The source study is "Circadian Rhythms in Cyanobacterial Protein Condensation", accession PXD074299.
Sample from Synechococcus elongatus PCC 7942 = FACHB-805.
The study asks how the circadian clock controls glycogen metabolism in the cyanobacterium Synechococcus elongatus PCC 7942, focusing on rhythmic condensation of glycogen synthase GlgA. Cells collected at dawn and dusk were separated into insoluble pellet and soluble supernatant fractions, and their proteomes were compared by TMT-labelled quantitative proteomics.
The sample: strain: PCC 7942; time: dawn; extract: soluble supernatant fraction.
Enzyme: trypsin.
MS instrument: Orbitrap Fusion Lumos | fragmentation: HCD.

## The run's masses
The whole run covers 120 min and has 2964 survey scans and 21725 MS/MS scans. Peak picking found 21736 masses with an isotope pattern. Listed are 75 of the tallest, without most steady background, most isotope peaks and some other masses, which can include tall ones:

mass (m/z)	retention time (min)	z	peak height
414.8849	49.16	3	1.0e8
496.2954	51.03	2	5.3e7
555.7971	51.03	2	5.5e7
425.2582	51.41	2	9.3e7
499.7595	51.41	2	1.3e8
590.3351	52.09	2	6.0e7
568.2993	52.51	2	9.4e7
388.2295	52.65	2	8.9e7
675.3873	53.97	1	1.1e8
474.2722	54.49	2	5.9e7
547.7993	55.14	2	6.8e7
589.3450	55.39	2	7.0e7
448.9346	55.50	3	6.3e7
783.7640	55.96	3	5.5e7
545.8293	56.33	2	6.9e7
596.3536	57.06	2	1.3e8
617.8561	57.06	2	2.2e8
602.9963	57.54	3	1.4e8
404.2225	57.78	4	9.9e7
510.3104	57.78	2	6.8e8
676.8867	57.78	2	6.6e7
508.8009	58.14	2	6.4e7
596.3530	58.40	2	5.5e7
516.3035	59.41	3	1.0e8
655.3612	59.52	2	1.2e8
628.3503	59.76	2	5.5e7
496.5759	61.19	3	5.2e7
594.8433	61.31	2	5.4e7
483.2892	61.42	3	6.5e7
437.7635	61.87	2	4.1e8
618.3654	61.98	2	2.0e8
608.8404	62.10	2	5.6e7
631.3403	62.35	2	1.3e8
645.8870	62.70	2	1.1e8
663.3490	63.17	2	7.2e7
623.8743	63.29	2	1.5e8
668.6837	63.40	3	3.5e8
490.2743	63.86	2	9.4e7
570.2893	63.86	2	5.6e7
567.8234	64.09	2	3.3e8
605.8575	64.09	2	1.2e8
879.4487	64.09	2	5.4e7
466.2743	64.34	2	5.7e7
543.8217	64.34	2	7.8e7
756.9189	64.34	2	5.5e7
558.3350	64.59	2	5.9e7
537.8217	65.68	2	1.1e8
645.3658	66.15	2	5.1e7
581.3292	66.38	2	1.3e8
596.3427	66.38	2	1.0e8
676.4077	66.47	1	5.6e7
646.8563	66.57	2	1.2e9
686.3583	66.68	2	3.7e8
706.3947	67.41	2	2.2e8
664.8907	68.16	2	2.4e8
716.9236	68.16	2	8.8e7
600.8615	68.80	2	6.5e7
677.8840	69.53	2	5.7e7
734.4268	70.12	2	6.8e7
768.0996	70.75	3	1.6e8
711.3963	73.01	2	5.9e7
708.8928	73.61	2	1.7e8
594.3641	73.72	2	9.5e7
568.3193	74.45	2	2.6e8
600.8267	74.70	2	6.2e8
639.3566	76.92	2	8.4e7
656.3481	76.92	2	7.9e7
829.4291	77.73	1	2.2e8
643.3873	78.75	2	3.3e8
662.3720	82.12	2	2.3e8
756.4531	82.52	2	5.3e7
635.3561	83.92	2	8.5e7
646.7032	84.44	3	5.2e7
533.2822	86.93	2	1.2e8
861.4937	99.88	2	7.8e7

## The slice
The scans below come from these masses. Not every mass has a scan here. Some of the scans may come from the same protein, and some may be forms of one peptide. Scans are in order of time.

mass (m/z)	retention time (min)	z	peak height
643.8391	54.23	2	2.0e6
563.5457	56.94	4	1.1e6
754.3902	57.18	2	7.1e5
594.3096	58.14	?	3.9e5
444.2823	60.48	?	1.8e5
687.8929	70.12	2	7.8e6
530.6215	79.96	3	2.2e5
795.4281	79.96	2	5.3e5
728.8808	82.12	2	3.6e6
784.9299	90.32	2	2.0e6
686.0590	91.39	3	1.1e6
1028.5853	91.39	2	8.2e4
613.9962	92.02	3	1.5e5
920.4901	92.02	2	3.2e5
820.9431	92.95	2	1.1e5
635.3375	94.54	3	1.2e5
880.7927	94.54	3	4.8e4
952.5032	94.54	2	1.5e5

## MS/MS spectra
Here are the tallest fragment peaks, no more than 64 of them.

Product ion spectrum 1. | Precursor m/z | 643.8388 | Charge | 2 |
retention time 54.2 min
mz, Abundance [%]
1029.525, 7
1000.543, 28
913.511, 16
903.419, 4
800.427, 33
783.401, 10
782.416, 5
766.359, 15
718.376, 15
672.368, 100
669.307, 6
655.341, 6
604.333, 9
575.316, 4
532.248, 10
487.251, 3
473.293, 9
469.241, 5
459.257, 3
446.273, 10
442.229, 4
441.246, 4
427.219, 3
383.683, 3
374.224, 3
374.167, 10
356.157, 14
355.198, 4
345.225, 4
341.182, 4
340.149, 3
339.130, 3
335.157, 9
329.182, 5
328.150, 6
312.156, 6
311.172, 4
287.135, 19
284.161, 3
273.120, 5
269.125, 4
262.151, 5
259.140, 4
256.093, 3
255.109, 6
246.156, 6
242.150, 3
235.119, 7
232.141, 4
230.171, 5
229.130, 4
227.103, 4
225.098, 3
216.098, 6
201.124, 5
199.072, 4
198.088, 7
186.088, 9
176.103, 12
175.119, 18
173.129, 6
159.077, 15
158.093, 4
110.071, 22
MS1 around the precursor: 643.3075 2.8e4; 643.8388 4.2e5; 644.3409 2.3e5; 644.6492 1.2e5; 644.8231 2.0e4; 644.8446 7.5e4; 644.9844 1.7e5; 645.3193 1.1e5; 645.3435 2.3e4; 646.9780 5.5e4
Candidates:
1. TGQSLQPETVAR, probability 99%
Source protein: 4-hydroxy-tetrahydrodipicolinate synthase (dapA, Q31M42)
Annotation: 158.093 = y1-NH3, 159.077 = b2, 173.129 = int(SL-CO), 175.119 = y1, 186.088 = int(GQ), 198.088 = int(QS-H2O), 201.124 = int(SL), 216.098 = int(QS), 227.103 = int(PE), 229.130 = y2-NH3, 242.150 = int(LQ), 246.156 = y2, 255.109 = int(GQS-H2O), 259.140 = a3, 269.125 = b3-H2O, 273.120 = int(GQS), 287.135 = b3, 311.172 = int(QSL-H2O), 328.150 = int(PET), 329.182 = int(QSL), 345.225 = y3, 356.157 = b4-H2O, 374.167 = b4, 427.219 = int(PETV), 446.273 = y4, 459.257 = a5, 469.241 = b5-H2O, 487.251 = b5, 575.316 = y5, 655.341 = y6-NH3, 672.368 = y6, 782.416 = y7-H2O, 783.401 = y7-NH3, 800.427 = y7, 913.511 = y8, 1000.543 = y9

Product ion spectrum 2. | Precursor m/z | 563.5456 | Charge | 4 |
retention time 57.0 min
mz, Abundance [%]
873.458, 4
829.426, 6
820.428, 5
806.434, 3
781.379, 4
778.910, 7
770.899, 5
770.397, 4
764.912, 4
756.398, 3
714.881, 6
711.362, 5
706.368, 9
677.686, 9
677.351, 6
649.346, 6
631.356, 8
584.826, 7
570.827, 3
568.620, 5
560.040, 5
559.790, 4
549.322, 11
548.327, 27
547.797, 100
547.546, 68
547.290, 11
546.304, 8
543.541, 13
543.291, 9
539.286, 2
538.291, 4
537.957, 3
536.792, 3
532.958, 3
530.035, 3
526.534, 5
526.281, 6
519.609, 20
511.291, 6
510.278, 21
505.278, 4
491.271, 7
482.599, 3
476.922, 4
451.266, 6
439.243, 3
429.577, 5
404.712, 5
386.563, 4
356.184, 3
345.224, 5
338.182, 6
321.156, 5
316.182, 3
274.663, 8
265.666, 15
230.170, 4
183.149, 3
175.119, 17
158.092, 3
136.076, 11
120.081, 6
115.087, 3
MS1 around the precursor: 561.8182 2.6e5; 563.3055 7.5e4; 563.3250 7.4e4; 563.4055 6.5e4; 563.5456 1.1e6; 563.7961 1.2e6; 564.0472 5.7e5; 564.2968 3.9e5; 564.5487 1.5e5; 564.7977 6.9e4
Candidates:
1. (+229.16)-SGRPTRPGFEGGQM(+15.99)PLYR, probability 90%
Source protein: Large ribosomal subunit protein uL15 (rplO, P31160)
Annotation: 120.081 = F immonium, 136.076 = Y immonium, 158.092 = y1-NH3, 175.119 = y1, 230.170 = intact tag, 265.666 = b3^2, 274.663 = y4^2, 321.156 = y2-NH3, 338.182 = y2, 451.266 = y3, 476.922 = b12^3, 511.291 = b8-NH3^2, 519.609 = b13^3, 547.546 = precursor-CH4SO^4, 547.797 = precursor-CH4SO^4 isotope, 568.620 = b14^3, 584.826 = b9-NH3^2, 631.356 = y5-CH4SO, 649.346 = b10-NH3^2, 706.368 = b12-NH3^2, 714.881 = b12^2, 770.397 = b13-NH3^2, 770.899 = b13-NH3^2 isotope, 778.910 = b13^2, 873.458 = y8-CH4SO

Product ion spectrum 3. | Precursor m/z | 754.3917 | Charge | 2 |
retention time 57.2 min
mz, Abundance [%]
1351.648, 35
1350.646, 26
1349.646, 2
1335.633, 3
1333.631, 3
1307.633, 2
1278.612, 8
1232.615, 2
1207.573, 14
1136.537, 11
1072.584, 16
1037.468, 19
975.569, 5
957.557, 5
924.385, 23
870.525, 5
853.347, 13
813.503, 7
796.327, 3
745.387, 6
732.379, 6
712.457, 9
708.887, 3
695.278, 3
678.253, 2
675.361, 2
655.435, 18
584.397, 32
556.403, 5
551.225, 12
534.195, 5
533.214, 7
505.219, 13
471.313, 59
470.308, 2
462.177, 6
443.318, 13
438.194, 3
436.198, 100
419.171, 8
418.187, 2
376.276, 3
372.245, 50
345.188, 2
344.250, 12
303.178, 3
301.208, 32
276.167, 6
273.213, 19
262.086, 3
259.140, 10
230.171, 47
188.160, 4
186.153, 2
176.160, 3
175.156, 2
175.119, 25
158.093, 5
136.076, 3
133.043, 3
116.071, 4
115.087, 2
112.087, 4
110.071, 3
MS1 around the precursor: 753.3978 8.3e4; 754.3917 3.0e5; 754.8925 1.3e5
Candidates:
1. (+229.16)-AAVIAGTGSN(+0.98)C(+57.02)TR, probability 99%
Source protein: 4-hydroxy-tetrahydrodipicolinate synthase (dapA, Q31M42)
Annotation: 112.087 = R-NH3 immonium, 133.043 = C(cam) immonium, 158.093 = y1-NH3, 175.119 = y1, 230.171 = intact tag, 259.140 = y2-NH3, 262.086 = int(C(+57.02)T), 273.213 = a1, 276.167 = y2, 301.208 = b1, 344.250 = a2, 372.245 = b2, 418.187 = y3-H2O, 419.171 = y3-NH3, 436.198 = y3, 443.318 = a3, 471.313 = b3, 533.214 = y4-H2O, 534.195 = y4-NH3, 551.225 = y4, 556.403 = a4, 584.397 = b4, 655.435 = b5, 678.253 = y6-NH3, 695.278 = y6, 712.457 = b6, 745.387 = precursor-H2O^2, 796.327 = y7, 813.503 = b7, 853.347 = y8, 870.525 = b8, 924.385 = y9, 957.557 = b9, 1037.468 = y10, 1072.584 = b10, 1136.537 = y11, 1207.573 = y12, 1232.615 = b11

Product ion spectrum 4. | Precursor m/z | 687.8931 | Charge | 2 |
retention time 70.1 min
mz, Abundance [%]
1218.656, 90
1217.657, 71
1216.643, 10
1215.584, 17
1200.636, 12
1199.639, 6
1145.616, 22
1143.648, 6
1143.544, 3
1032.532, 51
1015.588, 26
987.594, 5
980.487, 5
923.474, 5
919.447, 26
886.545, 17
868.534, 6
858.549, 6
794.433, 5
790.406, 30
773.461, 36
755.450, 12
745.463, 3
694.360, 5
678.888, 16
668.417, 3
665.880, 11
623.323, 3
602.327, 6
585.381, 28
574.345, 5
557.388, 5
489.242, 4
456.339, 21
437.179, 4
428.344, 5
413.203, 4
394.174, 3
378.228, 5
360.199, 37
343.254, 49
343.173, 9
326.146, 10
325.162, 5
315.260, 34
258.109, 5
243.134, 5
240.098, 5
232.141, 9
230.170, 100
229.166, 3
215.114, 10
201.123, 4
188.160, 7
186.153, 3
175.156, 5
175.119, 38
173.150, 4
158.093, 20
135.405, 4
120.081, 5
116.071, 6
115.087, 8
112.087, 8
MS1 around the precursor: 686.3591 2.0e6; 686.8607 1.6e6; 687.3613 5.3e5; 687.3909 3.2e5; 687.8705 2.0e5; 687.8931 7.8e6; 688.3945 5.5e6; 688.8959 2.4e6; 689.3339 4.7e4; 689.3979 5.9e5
Candidates:
1. (+229.16)-LLETSLEQGR, probability 99%
Source protein: Probable anion transporting ATPase (Synpcc7942_2085, Q31LF4)
Annotation: 112.087 = R-NH3 immonium, 158.093 = y1-NH3, 175.119 = y1, 201.123 = int(SL), 215.114 = y2-NH3, 230.170 = intact tag, 232.141 = y2, 240.098 = int(EQ-H2O), 243.134 = int(LE), 258.109 = int(EQ), 315.260 = a1, 343.173 = y3-NH3, 343.254 = b1, 360.199 = y3, 428.344 = a2, 456.339 = b2, 489.242 = y4, 557.388 = a3, 585.381 = b3, 602.327 = y5, 668.417 = b4-H2O, 678.888 = precursor-H2O^2, 745.463 = a5, 755.450 = b5-H2O, 773.461 = b5, 790.406 = y7, 858.549 = a6, 868.534 = b6-H2O, 886.545 = b6, 919.447 = y8, 987.594 = a7, 1015.588 = b7, 1032.532 = y9, 1143.648 = b8

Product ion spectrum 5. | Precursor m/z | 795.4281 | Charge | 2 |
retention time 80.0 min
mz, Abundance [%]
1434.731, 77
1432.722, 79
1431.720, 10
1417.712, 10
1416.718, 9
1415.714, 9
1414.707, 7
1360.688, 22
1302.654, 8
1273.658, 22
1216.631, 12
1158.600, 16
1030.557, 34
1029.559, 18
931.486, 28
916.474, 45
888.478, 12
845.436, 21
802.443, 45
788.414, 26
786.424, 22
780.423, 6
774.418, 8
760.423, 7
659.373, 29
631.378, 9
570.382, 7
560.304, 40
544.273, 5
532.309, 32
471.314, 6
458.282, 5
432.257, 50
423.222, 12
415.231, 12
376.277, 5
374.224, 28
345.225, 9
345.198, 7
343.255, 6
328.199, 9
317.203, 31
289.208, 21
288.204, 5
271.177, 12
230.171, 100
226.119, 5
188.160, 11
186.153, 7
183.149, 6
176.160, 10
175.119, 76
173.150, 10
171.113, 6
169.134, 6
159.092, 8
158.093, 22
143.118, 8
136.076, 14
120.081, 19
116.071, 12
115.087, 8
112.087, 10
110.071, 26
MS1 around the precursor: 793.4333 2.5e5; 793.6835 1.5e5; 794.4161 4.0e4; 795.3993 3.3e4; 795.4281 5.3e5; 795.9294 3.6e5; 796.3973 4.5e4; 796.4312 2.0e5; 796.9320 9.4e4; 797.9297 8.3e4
Candidates:
1. (+229.16)-SGWVEGAIESGLR, probability 99%
Source protein: UDP-galactopyranose mutase (Synpcc7942_0946, Q31PP3)
Annotation: 112.087 = R-NH3 immonium, 143.118 = int(GL-CO), 158.093 = y1-NH3, 159.092 = W immonium, 171.113 = int(GL), 175.119 = y1, 230.171 = intact tag, 271.177 = y2-NH3, 288.204 = y2, 289.208 = a1, 317.203 = b1, 328.199 = y3-NH3, 345.225 = y3, 374.224 = b2, 415.231 = y4-NH3, 432.257 = y4, 532.309 = a3, 544.273 = y5-NH3, 560.304 = b3, 631.378 = a4, 659.373 = b4, 760.423 = a5, 786.424 = precursor-H2O^2, 788.414 = b5, 802.443 = y8, 845.436 = b6, 888.478 = a7, 916.474 = b7, 931.486 = y9, 1029.559 = b8, 1030.557 = y10, 1158.600 = b9, 1216.631 = y11, 1273.658 = y12, 1302.654 = b11

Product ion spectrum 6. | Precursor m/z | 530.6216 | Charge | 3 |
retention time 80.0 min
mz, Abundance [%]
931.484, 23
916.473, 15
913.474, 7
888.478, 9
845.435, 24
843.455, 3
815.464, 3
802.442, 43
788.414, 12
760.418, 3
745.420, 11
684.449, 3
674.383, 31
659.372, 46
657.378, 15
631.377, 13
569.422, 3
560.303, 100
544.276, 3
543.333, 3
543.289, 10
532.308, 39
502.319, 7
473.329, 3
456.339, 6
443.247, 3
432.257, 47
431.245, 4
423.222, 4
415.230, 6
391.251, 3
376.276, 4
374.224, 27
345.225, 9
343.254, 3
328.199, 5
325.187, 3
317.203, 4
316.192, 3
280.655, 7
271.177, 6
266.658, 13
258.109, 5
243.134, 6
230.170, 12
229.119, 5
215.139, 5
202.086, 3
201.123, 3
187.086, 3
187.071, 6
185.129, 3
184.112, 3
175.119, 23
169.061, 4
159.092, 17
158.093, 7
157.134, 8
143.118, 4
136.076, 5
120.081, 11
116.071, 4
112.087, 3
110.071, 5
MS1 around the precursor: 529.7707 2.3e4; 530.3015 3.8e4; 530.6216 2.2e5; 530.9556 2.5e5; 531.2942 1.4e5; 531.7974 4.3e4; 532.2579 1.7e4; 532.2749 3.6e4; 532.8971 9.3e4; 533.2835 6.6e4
The same neutral mass as scan 5, at another charge and at about the same time. The peaks in common include scan 5's b5, b6, b7, y1, y3, y4, y8 and y9.
Candidates:
1. (+229.16)-SGWVEGAIESGLR, probability 99%
Source protein: UDP-galactopyranose mutase (Synpcc7942_0946, Q31PP3)
Annotation: 112.087 = R-NH3 immonium, 157.134 = int(AI-CO), 158.093 = y1-NH3, 159.092 = W immonium, 169.061 = int(EG-H2O), 175.119 = y1, 185.129 = int(AI), 187.071 = int(EG), 201.123 = int(VE-CO), 215.139 = int(IE-CO), 229.119 = int(VE), 230.170 = intact tag, 243.134 = int(IE), 258.109 = int(EGA), 271.177 = y2-NH3, 317.203 = b1, 328.199 = y3-NH3, 345.225 = y3, 374.224 = b2, 415.230 = y4-NH3, 432.257 = y4, 532.308 = a3, 543.289 = y5-H2O, 544.276 = y5-NH3, 560.303 = b3, 631.377 = a4, 659.372 = b4, 674.383 = y6, 745.420 = y7, 760.418 = a5, 788.414 = b5, 802.442 = y8, 845.435 = b6, 888.478 = a7, 913.474 = y9-H2O, 916.473 = b7, 931.484 = y9

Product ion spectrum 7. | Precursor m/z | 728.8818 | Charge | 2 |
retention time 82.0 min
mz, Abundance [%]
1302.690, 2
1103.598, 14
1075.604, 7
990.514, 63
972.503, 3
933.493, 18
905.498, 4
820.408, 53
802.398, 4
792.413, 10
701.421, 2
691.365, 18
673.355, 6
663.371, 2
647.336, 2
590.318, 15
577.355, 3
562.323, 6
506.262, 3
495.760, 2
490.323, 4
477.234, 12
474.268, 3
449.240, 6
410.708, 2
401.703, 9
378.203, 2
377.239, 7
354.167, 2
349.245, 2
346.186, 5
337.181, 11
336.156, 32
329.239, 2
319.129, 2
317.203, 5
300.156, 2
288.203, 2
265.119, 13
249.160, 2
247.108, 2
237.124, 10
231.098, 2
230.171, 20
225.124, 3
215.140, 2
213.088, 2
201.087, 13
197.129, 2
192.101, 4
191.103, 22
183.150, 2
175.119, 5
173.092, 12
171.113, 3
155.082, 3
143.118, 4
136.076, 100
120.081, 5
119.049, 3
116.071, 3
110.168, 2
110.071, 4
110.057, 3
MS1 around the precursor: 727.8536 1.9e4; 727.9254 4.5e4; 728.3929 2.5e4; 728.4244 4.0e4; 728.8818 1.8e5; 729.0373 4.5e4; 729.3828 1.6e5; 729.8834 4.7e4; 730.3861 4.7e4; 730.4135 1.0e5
Candidates:
1. (+229.16)-SC(+57.02)LTELGLYTA, probability 99%
Source protein: 4-hydroxy-tetrahydrodipicolinate synthase (dapA, Q31M42)
Annotation: 136.076 = Y immonium, 143.118 = int(LG-CO), 171.113 = int(LG), 173.092 = y2-H2O, 191.103 = y2, 197.129 = int(LT-H2O), 213.088 = int(TE-H2O), 215.140 = int(LT), 230.171 = intact tag, 231.098 = int(TE), 237.124 = int(YT-CO), 247.108 = int(YT-H2O), 265.119 = int(YT), 300.156 = int(ELG), 317.203 = b1, 336.156 = y3-H2O, 354.167 = y3, 378.203 = int(LYT), 449.240 = a2, 477.234 = b2, 506.262 = y5-H2O, 562.323 = a3, 590.318 = b3, 663.371 = a4, 673.355 = b4-H2O, 691.365 = b4, 792.413 = a5, 802.398 = b5-H2O, 820.408 = b5, 905.498 = a6, 933.493 = b6, 972.503 = b7-H2O, 990.514 = b7, 1075.604 = a8, 1103.598 = b8

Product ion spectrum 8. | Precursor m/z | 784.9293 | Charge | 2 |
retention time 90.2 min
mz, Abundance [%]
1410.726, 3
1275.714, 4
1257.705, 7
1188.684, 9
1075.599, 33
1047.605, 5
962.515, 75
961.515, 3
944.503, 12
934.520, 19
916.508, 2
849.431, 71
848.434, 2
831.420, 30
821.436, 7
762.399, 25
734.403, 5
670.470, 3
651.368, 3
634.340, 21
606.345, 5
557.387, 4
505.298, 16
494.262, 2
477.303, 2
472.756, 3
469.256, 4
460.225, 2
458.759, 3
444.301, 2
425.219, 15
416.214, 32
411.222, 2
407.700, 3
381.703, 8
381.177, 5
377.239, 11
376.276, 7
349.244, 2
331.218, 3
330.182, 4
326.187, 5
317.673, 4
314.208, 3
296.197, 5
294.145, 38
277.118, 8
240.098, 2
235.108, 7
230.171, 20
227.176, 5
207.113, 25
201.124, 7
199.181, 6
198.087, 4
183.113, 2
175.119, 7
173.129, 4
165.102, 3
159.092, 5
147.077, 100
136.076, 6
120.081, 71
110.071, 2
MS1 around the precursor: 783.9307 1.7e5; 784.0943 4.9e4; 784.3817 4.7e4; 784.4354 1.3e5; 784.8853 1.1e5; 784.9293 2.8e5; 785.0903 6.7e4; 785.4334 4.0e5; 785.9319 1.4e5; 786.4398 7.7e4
Candidates:
1. (+229.16)-FQEQSLILSFQ, probability 99%
Source protein: Probable anion transporting ATPase (Synpcc7942_2085, Q31LF4)
Annotation: 120.081 = F immonium, 147.077 = y1, 173.129 = int(SL-CO), 183.113 = int(SL-H2O), 199.181 = int(LI-CO), 201.124 = int(SL), 207.113 = int(SF-CO), 227.176 = int(LI), 230.171 = intact tag, 235.108 = int(SF), 277.118 = y2-NH3, 294.145 = y2, 296.197 = int(SLI-H2O), 314.208 = int(SLI), 349.244 = a1, 377.239 = b1, 381.177 = y3, 477.303 = a2, 494.262 = y4, 505.298 = b2, 606.345 = a3, 634.340 = b3, 734.403 = a4, 762.399 = b4, 821.436 = a5, 831.420 = b5-H2O, 849.431 = b5, 934.520 = a6, 944.503 = b6-H2O, 962.515 = b6, 1047.605 = a7, 1075.599 = b7, 1188.684 = b8, 1257.705 = b9-H2O, 1275.714 = b9

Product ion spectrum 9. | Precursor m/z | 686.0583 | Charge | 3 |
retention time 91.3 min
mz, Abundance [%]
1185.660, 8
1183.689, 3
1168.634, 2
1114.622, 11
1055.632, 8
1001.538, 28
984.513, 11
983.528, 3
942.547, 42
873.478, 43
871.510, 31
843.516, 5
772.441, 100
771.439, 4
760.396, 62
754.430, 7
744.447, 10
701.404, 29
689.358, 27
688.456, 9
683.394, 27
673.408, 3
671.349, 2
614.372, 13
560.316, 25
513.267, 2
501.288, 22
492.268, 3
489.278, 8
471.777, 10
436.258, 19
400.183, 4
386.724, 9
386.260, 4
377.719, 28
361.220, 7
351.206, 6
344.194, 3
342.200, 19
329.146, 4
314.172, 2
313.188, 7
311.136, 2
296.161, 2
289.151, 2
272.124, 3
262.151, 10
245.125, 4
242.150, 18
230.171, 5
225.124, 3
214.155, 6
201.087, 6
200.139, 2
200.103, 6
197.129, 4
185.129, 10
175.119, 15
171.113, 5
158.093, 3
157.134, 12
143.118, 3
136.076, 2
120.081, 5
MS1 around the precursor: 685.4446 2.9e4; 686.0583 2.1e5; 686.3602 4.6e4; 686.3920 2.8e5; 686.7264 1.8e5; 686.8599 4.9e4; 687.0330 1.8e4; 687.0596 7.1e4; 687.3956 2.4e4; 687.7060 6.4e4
Candidates:
1. (+229.16)-GVDLSAVALQLAEAQVSR, probability 99%
Source protein: Methyltransferase domain-containing protein (Synpcc7942_0163, Q31RX4)
Annotation: 143.118 = int(AV-CO), 157.134 = int(AL-CO), 158.093 = y1-NH3, 171.113 = int(AV), 175.119 = y1, 185.129 = int(AL), 200.103 = int(AQ), 201.087 = int(AE), 214.155 = int(LQ-CO), 230.171 = intact tag, 242.150 = int(LQ), 245.125 = y2-NH3, 262.151 = y2, 272.124 = int(AEA), 296.161 = int(LAE-H2O), 311.136 = int(EAQ-H2O), 313.188 = int(ALQ), 314.172 = int(LAE), 329.146 = int(EAQ), 344.194 = y3-NH3, 361.220 = y3, 386.260 = b2, 400.183 = int(AEAQ), 489.278 = y4, 492.268 = y9-H2O^2, 501.288 = b3, 560.316 = y5, 614.372 = b4, 671.349 = y6-H2O, 673.408 = a5, 683.394 = b5-H2O, 689.358 = y6, 701.404 = b5, 744.447 = a6, 754.430 = b6-H2O, 760.396 = y7, 772.441 = b6, 843.516 = a7, 871.510 = b7, 873.478 = y8, 942.547 = b8, 983.528 = y9-H2O, 984.513 = y9-NH3, 1001.538 = y9, 1055.632 = b9, 1114.622 = y10, 1168.634 = y11-NH3, 1183.689 = b10, 1185.660 = y11

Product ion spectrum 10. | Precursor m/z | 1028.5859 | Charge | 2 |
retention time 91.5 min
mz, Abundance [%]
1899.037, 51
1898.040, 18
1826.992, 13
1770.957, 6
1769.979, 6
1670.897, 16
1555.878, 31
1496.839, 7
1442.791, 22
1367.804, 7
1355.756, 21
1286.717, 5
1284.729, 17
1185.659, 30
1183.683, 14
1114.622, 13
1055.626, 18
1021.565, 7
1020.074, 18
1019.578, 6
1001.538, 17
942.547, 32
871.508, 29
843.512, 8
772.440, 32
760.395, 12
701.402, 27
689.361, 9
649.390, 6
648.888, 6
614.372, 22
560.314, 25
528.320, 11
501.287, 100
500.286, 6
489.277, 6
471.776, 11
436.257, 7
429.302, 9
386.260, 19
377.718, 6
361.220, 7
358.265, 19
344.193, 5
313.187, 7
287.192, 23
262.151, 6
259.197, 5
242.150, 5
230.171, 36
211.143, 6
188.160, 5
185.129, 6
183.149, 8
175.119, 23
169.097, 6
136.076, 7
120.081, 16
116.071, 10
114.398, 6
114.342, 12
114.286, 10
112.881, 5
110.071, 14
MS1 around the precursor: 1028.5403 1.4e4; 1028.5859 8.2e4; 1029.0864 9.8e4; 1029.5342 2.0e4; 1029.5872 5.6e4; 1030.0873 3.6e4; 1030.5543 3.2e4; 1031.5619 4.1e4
The same neutral mass as scan 9, in a different charge state and at about the same time. Shared peaks include scan 9's y3, y4, y5, y6, y7, y9, y10 and y11.
Candidates:
1. (+229.16)-GVDLSAVALQLAEAQVSR, probability 99%
Source protein: Methyltransferase domain-containing protein (Synpcc7942_0163, Q31RX4)
Annotation: 175.119 = y1, 185.129 = int(AL), 230.171 = intact tag, 242.150 = int(LQ), 259.197 = a1, 262.151 = y2, 287.192 = b1, 313.187 = int(ALQ), 344.193 = y3-NH3, 358.265 = a2, 361.220 = y3, 386.260 = b2, 489.277 = y4, 501.287 = b3, 560.314 = y5, 614.372 = b4, 689.361 = y6, 701.402 = b5, 760.395 = y7, 772.440 = b6, 843.512 = a7, 871.508 = b7, 942.547 = b8, 1001.538 = y9, 1019.578 = precursor-H2O^2, 1020.074 = precursor-NH3^2, 1055.626 = b9, 1114.622 = y10, 1183.683 = b10, 1185.659 = y11, 1284.729 = y12, 1355.756 = y13, 1367.804 = b12, 1442.791 = y14, 1496.839 = b13, 1555.878 = y15, 1670.897 = y16, 1769.979 = y17, 1770.957 = y17 isotope

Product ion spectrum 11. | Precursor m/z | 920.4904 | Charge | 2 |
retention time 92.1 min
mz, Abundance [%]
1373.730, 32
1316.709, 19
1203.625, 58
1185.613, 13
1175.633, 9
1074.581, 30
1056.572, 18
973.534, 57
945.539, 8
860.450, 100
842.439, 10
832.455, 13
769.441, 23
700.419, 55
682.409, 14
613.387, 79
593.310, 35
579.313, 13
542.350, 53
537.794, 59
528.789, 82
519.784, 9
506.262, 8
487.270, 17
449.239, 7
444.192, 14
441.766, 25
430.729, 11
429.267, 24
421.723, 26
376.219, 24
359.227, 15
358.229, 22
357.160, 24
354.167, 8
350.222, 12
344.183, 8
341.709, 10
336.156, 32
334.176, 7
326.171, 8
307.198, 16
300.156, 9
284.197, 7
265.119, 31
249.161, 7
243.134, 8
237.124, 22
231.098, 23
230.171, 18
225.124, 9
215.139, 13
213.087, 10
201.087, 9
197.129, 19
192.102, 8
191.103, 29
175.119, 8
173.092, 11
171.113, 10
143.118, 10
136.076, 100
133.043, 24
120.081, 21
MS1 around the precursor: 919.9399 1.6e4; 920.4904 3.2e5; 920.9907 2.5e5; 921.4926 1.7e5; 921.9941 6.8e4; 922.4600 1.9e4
Relative to scan 7, the neutral mass is about 383.22 Da heavier. Shared peaks include that scan's y2 and y3. Moved by the same mass: scan 7's b1 to 700.419 (b5 here), b2 to 860.450 (b6 here), b3 to 973.534 (b7 here), b4 to 1074.581 (b8 here), b5 to 1203.625 (b9 here).
Candidates:
1. (+229.16)-QALASC(+57.02)LTELGLYTA, probability 99%
Source protein: 4-hydroxy-tetrahydrodipicolinate synthase (dapA, Q31M42)
Annotation: 133.043 = C(cam) immonium, 136.076 = Y immonium, 143.118 = int(LG-CO), 171.113 = int(LG), 173.092 = y2-H2O, 191.103 = y2, 197.129 = int(LT-H2O), 213.087 = int(TE-H2O), 215.139 = int(LT), 225.124 = int(EL-H2O), 230.171 = intact tag, 231.098 = int(TE), 237.124 = int(YT-CO), 243.134 = int(EL), 265.119 = int(YT), 284.197 = int(LGL), 300.156 = int(ELG), 326.171 = int(LTE-H2O), 334.176 = int(GLY), 336.156 = y3-H2O, 344.183 = int(LTE), 354.167 = y3, 358.229 = b1, 429.267 = b2, 449.239 = y4-H2O, 506.262 = y5-H2O, 542.350 = b3, 613.387 = b4, 682.409 = b5-H2O, 700.419 = b5, 832.455 = a6, 842.439 = b6-H2O, 860.450 = b6, 945.539 = a7, 973.534 = b7, 1056.572 = b8-H2O, 1074.581 = b8, 1175.633 = a9, 1185.613 = b9-H2O, 1203.625 = b9, 1316.709 = b10, 1373.730 = b11

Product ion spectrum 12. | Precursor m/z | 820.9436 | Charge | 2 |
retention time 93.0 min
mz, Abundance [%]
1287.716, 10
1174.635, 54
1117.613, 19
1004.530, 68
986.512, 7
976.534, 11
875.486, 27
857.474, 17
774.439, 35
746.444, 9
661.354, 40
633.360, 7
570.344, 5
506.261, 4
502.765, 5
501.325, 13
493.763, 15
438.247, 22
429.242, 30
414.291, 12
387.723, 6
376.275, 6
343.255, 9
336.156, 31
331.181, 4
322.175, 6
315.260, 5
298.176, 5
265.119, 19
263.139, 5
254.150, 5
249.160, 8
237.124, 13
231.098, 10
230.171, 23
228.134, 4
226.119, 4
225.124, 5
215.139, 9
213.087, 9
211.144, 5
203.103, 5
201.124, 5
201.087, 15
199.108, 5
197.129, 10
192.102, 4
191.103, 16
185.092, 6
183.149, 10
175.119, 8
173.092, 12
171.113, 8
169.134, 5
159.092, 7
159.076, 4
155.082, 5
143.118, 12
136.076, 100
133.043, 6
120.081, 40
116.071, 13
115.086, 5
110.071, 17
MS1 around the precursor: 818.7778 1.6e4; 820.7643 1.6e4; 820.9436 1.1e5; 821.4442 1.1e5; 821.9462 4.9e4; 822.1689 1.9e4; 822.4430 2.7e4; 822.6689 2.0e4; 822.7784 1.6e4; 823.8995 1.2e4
Relative to scan 7, the neutral mass is about 184.12 Da heavier. Recurring here: that scan's y2. Shifted by that mass: that scan's b1 to 501.325 (b3 here), b2 to 661.354 (b4 here), b3 to 774.439 (b5 here), b4 to 875.486 (b6 here), b5 to 1004.530 (b7 here).
Candidates:
1. (+229.16)-LASC(+57.02)LTELGLYTA, probability 99%
Source protein: 4-hydroxy-tetrahydrodipicolinate synthase (dapA, Q31M42)
Annotation: 133.043 = C(cam) immonium, 136.076 = Y immonium, 143.118 = int(LG-CO), 159.076 = int(AS), 171.113 = int(LG), 173.092 = y2-H2O, 191.103 = y2, 197.129 = int(LT-H2O), 203.103 = int(TE-CO), 213.087 = int(TE-H2O), 215.139 = int(LT), 230.171 = intact tag, 231.098 = int(TE), 237.124 = int(YT-CO), 265.119 = int(YT), 315.260 = a1, 336.156 = y3-H2O, 343.255 = b1, 414.291 = b2, 501.325 = b3, 506.261 = y5-H2O, 633.360 = a4, 661.354 = b4, 746.444 = a5, 774.439 = b5, 857.474 = b6-H2O, 875.486 = b6, 976.534 = a7, 986.512 = b7-H2O, 1004.530 = b7, 1117.613 = b8, 1174.635 = b9, 1287.716 = b10

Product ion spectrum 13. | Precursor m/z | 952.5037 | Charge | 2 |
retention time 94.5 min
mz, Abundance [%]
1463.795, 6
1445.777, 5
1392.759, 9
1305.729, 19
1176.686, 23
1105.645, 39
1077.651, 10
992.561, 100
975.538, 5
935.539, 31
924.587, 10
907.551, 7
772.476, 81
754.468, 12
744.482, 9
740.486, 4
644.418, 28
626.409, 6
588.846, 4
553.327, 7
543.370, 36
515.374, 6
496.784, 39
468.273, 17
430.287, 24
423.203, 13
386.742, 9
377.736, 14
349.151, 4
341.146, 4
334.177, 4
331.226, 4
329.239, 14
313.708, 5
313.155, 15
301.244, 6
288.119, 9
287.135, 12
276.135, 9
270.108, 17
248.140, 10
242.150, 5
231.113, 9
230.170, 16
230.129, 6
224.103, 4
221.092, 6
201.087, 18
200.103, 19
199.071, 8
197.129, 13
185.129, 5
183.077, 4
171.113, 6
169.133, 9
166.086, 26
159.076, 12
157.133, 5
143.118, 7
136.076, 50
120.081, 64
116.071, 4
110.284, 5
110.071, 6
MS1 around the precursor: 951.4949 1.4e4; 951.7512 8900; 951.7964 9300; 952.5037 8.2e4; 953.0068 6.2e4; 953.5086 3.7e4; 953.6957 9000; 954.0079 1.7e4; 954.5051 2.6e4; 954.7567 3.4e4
Candidates:
1. (+229.16)-VTITQYGLAESAQFF, probability 99%
Source protein: Carboxysome shell protein CcmK3 (ccmK3, Q31RK3)
Annotation: 120.081 = F immonium, 136.076 = Y immonium, 143.118 = int(GL-CO), 157.133 = int(LA-CO), 159.076 = int(SA), 166.086 = y1, 171.113 = int(GL), 183.077 = int(AE-H2O), 185.129 = int(LA), 200.103 = int(AQ), 201.087 = int(AE), 221.092 = int(YG), 230.170 = intact tag, 242.150 = int(GLA), 248.140 = int(QF-CO), 270.108 = int(AES-H2O), 276.135 = int(QF), 287.135 = int(SAQ), 288.119 = int(AES), 301.244 = a1, 313.155 = y2, 329.239 = b1, 334.177 = int(YGL), 349.151 = int(QYG), 423.203 = y3-H2O, 430.287 = b2, 515.374 = a3, 543.370 = b3, 626.409 = b4-H2O, 644.418 = b4, 744.482 = a5, 754.468 = b5-H2O, 772.476 = b5, 907.551 = a6, 935.539 = b6, 975.538 = b7-NH3, 992.561 = b7, 1077.651 = a8, 1105.645 = b8, 1176.686 = b9, 1305.729 = b10, 1392.759 = b11, 1445.777 = b12-H2O, 1463.795 = b12

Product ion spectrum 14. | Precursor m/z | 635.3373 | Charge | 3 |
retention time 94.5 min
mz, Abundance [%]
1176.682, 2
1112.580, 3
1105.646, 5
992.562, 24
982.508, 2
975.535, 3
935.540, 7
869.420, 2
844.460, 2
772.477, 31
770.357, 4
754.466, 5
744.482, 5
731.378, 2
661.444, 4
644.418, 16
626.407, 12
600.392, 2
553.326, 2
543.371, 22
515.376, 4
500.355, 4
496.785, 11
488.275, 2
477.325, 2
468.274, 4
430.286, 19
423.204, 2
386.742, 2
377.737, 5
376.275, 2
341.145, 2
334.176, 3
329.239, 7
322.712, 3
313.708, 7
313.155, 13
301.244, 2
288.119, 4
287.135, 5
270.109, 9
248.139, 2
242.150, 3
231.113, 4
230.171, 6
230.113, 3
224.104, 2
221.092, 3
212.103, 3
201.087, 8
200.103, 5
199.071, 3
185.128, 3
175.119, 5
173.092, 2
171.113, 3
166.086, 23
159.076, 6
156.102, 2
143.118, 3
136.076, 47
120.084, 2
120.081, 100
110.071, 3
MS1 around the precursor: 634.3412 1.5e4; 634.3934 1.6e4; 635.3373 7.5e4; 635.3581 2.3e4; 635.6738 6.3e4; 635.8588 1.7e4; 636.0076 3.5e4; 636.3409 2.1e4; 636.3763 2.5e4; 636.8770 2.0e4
Same neutral mass as scan 13, in a different charge state and at about the same time. Recurring here: scan 13's b4, b5, b6, b7, b8, b9, y1 and y2.
Candidates:
1. (+229.16)-VTITQYGLAESAQFF, probability 99%
Source protein: Carboxysome shell protein CcmK3 (ccmK3, Q31RK3)
Annotation: 120.081 = F immonium, 136.076 = Y immonium, 143.118 = int(GL-CO), 159.076 = int(SA), 166.086 = y1, 171.113 = int(GL), 173.092 = int(AE-CO), 185.128 = int(LA), 200.103 = int(AQ), 201.087 = int(AE), 212.103 = int(TQ-H2O), 221.092 = int(YG), 230.113 = int(TQ), 230.171 = intact tag, 242.150 = int(GLA), 270.109 = int(AES-H2O), 287.135 = int(SAQ), 288.119 = int(AES), 301.244 = a1, 313.155 = y2, 329.239 = b1, 334.176 = int(YGL), 423.204 = y3-H2O, 430.286 = b2, 515.376 = a3, 543.371 = b3, 626.407 = b4-H2O, 644.418 = b4, 744.482 = a5, 754.466 = b5-H2O, 772.477 = b5, 935.540 = b6, 975.535 = b7-NH3, 992.562 = b7, 1105.646 = b8, 1176.682 = b9

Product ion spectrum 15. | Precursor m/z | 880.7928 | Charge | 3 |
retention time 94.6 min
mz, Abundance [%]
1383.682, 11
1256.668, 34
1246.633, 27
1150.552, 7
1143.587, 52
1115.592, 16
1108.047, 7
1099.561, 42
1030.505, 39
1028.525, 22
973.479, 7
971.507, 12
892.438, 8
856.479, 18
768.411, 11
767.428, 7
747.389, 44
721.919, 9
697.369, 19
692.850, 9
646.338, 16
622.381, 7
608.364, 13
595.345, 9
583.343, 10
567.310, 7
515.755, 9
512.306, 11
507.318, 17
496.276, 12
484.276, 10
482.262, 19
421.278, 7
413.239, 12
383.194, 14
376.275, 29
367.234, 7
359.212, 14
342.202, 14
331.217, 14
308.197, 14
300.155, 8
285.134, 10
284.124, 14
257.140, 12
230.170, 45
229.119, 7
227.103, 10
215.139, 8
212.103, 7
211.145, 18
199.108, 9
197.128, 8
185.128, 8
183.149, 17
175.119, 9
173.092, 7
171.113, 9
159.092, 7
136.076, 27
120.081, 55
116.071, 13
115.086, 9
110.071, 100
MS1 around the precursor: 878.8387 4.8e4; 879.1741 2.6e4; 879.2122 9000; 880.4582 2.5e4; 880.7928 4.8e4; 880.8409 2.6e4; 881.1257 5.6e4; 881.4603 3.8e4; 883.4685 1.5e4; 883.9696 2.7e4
Candidates:
1. (+229.16)-EWTTPEGLIHFAGDFTTMK(+229.16) with an M+1 precursor, probability 99%
Source protein: UDP-galactopyranose mutase (Synpcc7942_0946, Q31PP3)
Annotation: 110.071 = H immonium, 120.081 = F immonium, 159.092 = W immonium, 171.113 = int(GL), 199.108 = int(TP), 227.103 = int(PE), 230.170 = intact tag, 257.140 = int(HF-CO), 284.124 = int(PEG), 285.134 = int(HF), 300.155 = int(TTP), 331.217 = a1, 359.212 = b1, 376.275 = y1, 413.239 = int(EGLI), 507.318 = y2, 608.364 = y3, 646.338 = b3, 697.369 = b10^2, 747.389 = b4, 856.479 = y5, 892.438 = b14^2, 971.507 = y6, 973.479 = b6, 1028.525 = y7, 1030.505 = b7, 1099.561 = y8, 1115.592 = a8, 1143.587 = b8, 1246.633 = y9, 1256.668 = b9, 1383.682 = y10

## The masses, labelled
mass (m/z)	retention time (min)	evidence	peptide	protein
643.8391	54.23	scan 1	TGQSLQPETVAR	dapA
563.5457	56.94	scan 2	(+229.16)-SGRPTRPGFEGGQM(+15.99)PLYR	rplO
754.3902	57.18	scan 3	(+229.16)-AAVIAGTGSN(+0.98)C(+57.02)TR	dapA
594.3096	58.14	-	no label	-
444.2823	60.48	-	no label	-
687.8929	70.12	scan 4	(+229.16)-LLETSLEQGR	Probable anion transporting ATPase (Q31LF4)
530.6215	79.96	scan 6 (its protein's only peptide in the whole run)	(+229.16)-SGWVEGAIESGLR	UDP-galactopyranose mutase (Q31PP3) (rests on one peptide)
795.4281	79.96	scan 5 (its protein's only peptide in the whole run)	(+229.16)-SGWVEGAIESGLR	UDP-galactopyranose mutase (Q31PP3) (rests on one peptide)
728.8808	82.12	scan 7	(+229.16)-SC(+57.02)LTELGLYTA	dapA
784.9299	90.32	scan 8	(+229.16)-FQEQSLILSFQ	Probable anion transporting ATPase (Q31LF4)
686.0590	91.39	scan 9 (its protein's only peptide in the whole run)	(+229.16)-GVDLSAVALQLAEAQVSR	Methyltransferase domain-containing protein (Q31RX4) (rests on one peptide)
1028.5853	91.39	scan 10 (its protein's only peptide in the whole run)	(+229.16)-GVDLSAVALQLAEAQVSR	Methyltransferase domain-containing protein (Q31RX4) (rests on one peptide)
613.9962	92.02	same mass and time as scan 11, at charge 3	(+229.16)-QALASC(+57.02)LTELGLYTA	dapA
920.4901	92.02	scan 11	(+229.16)-QALASC(+57.02)LTELGLYTA	dapA
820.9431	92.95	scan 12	(+229.16)-LASC(+57.02)LTELGLYTA	dapA
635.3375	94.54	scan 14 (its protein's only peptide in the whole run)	(+229.16)-VTITQYGLAESAQFF	ccmK3 (rests on one peptide)
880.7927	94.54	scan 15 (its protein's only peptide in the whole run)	(+229.16)-EWTTPEGLIHFAGDFTTMK(+229.16) with an M+1 precursor	UDP-galactopyranose mutase (Q31PP3) (rests on one peptide)
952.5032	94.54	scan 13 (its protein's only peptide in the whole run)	(+229.16)-VTITQYGLAESAQFF	ccmK3 (rests on one peptide)

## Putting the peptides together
- Scans 1, 3, 7, 11 and 12: 5 peptides of 4-hydroxy-tetrahydrodipicolinate synthase (dapA, Q31M42). These scans cover residues 76-88, 145-156 and 285-299 of its 299 residues.
- Scans 4 and 8: 2 peptides of Probable anion transporting ATPase (Synpcc7942_2085, Q31LF4). These scans cover residues 195-204 and 348-358 of its 358 residues.
- Scans 5, 6 and 15: 2 peptides of UDP-galactopyranose mutase (Synpcc7942_0946, Q31PP3). These scans cover residues 440-471 of its 495 residues.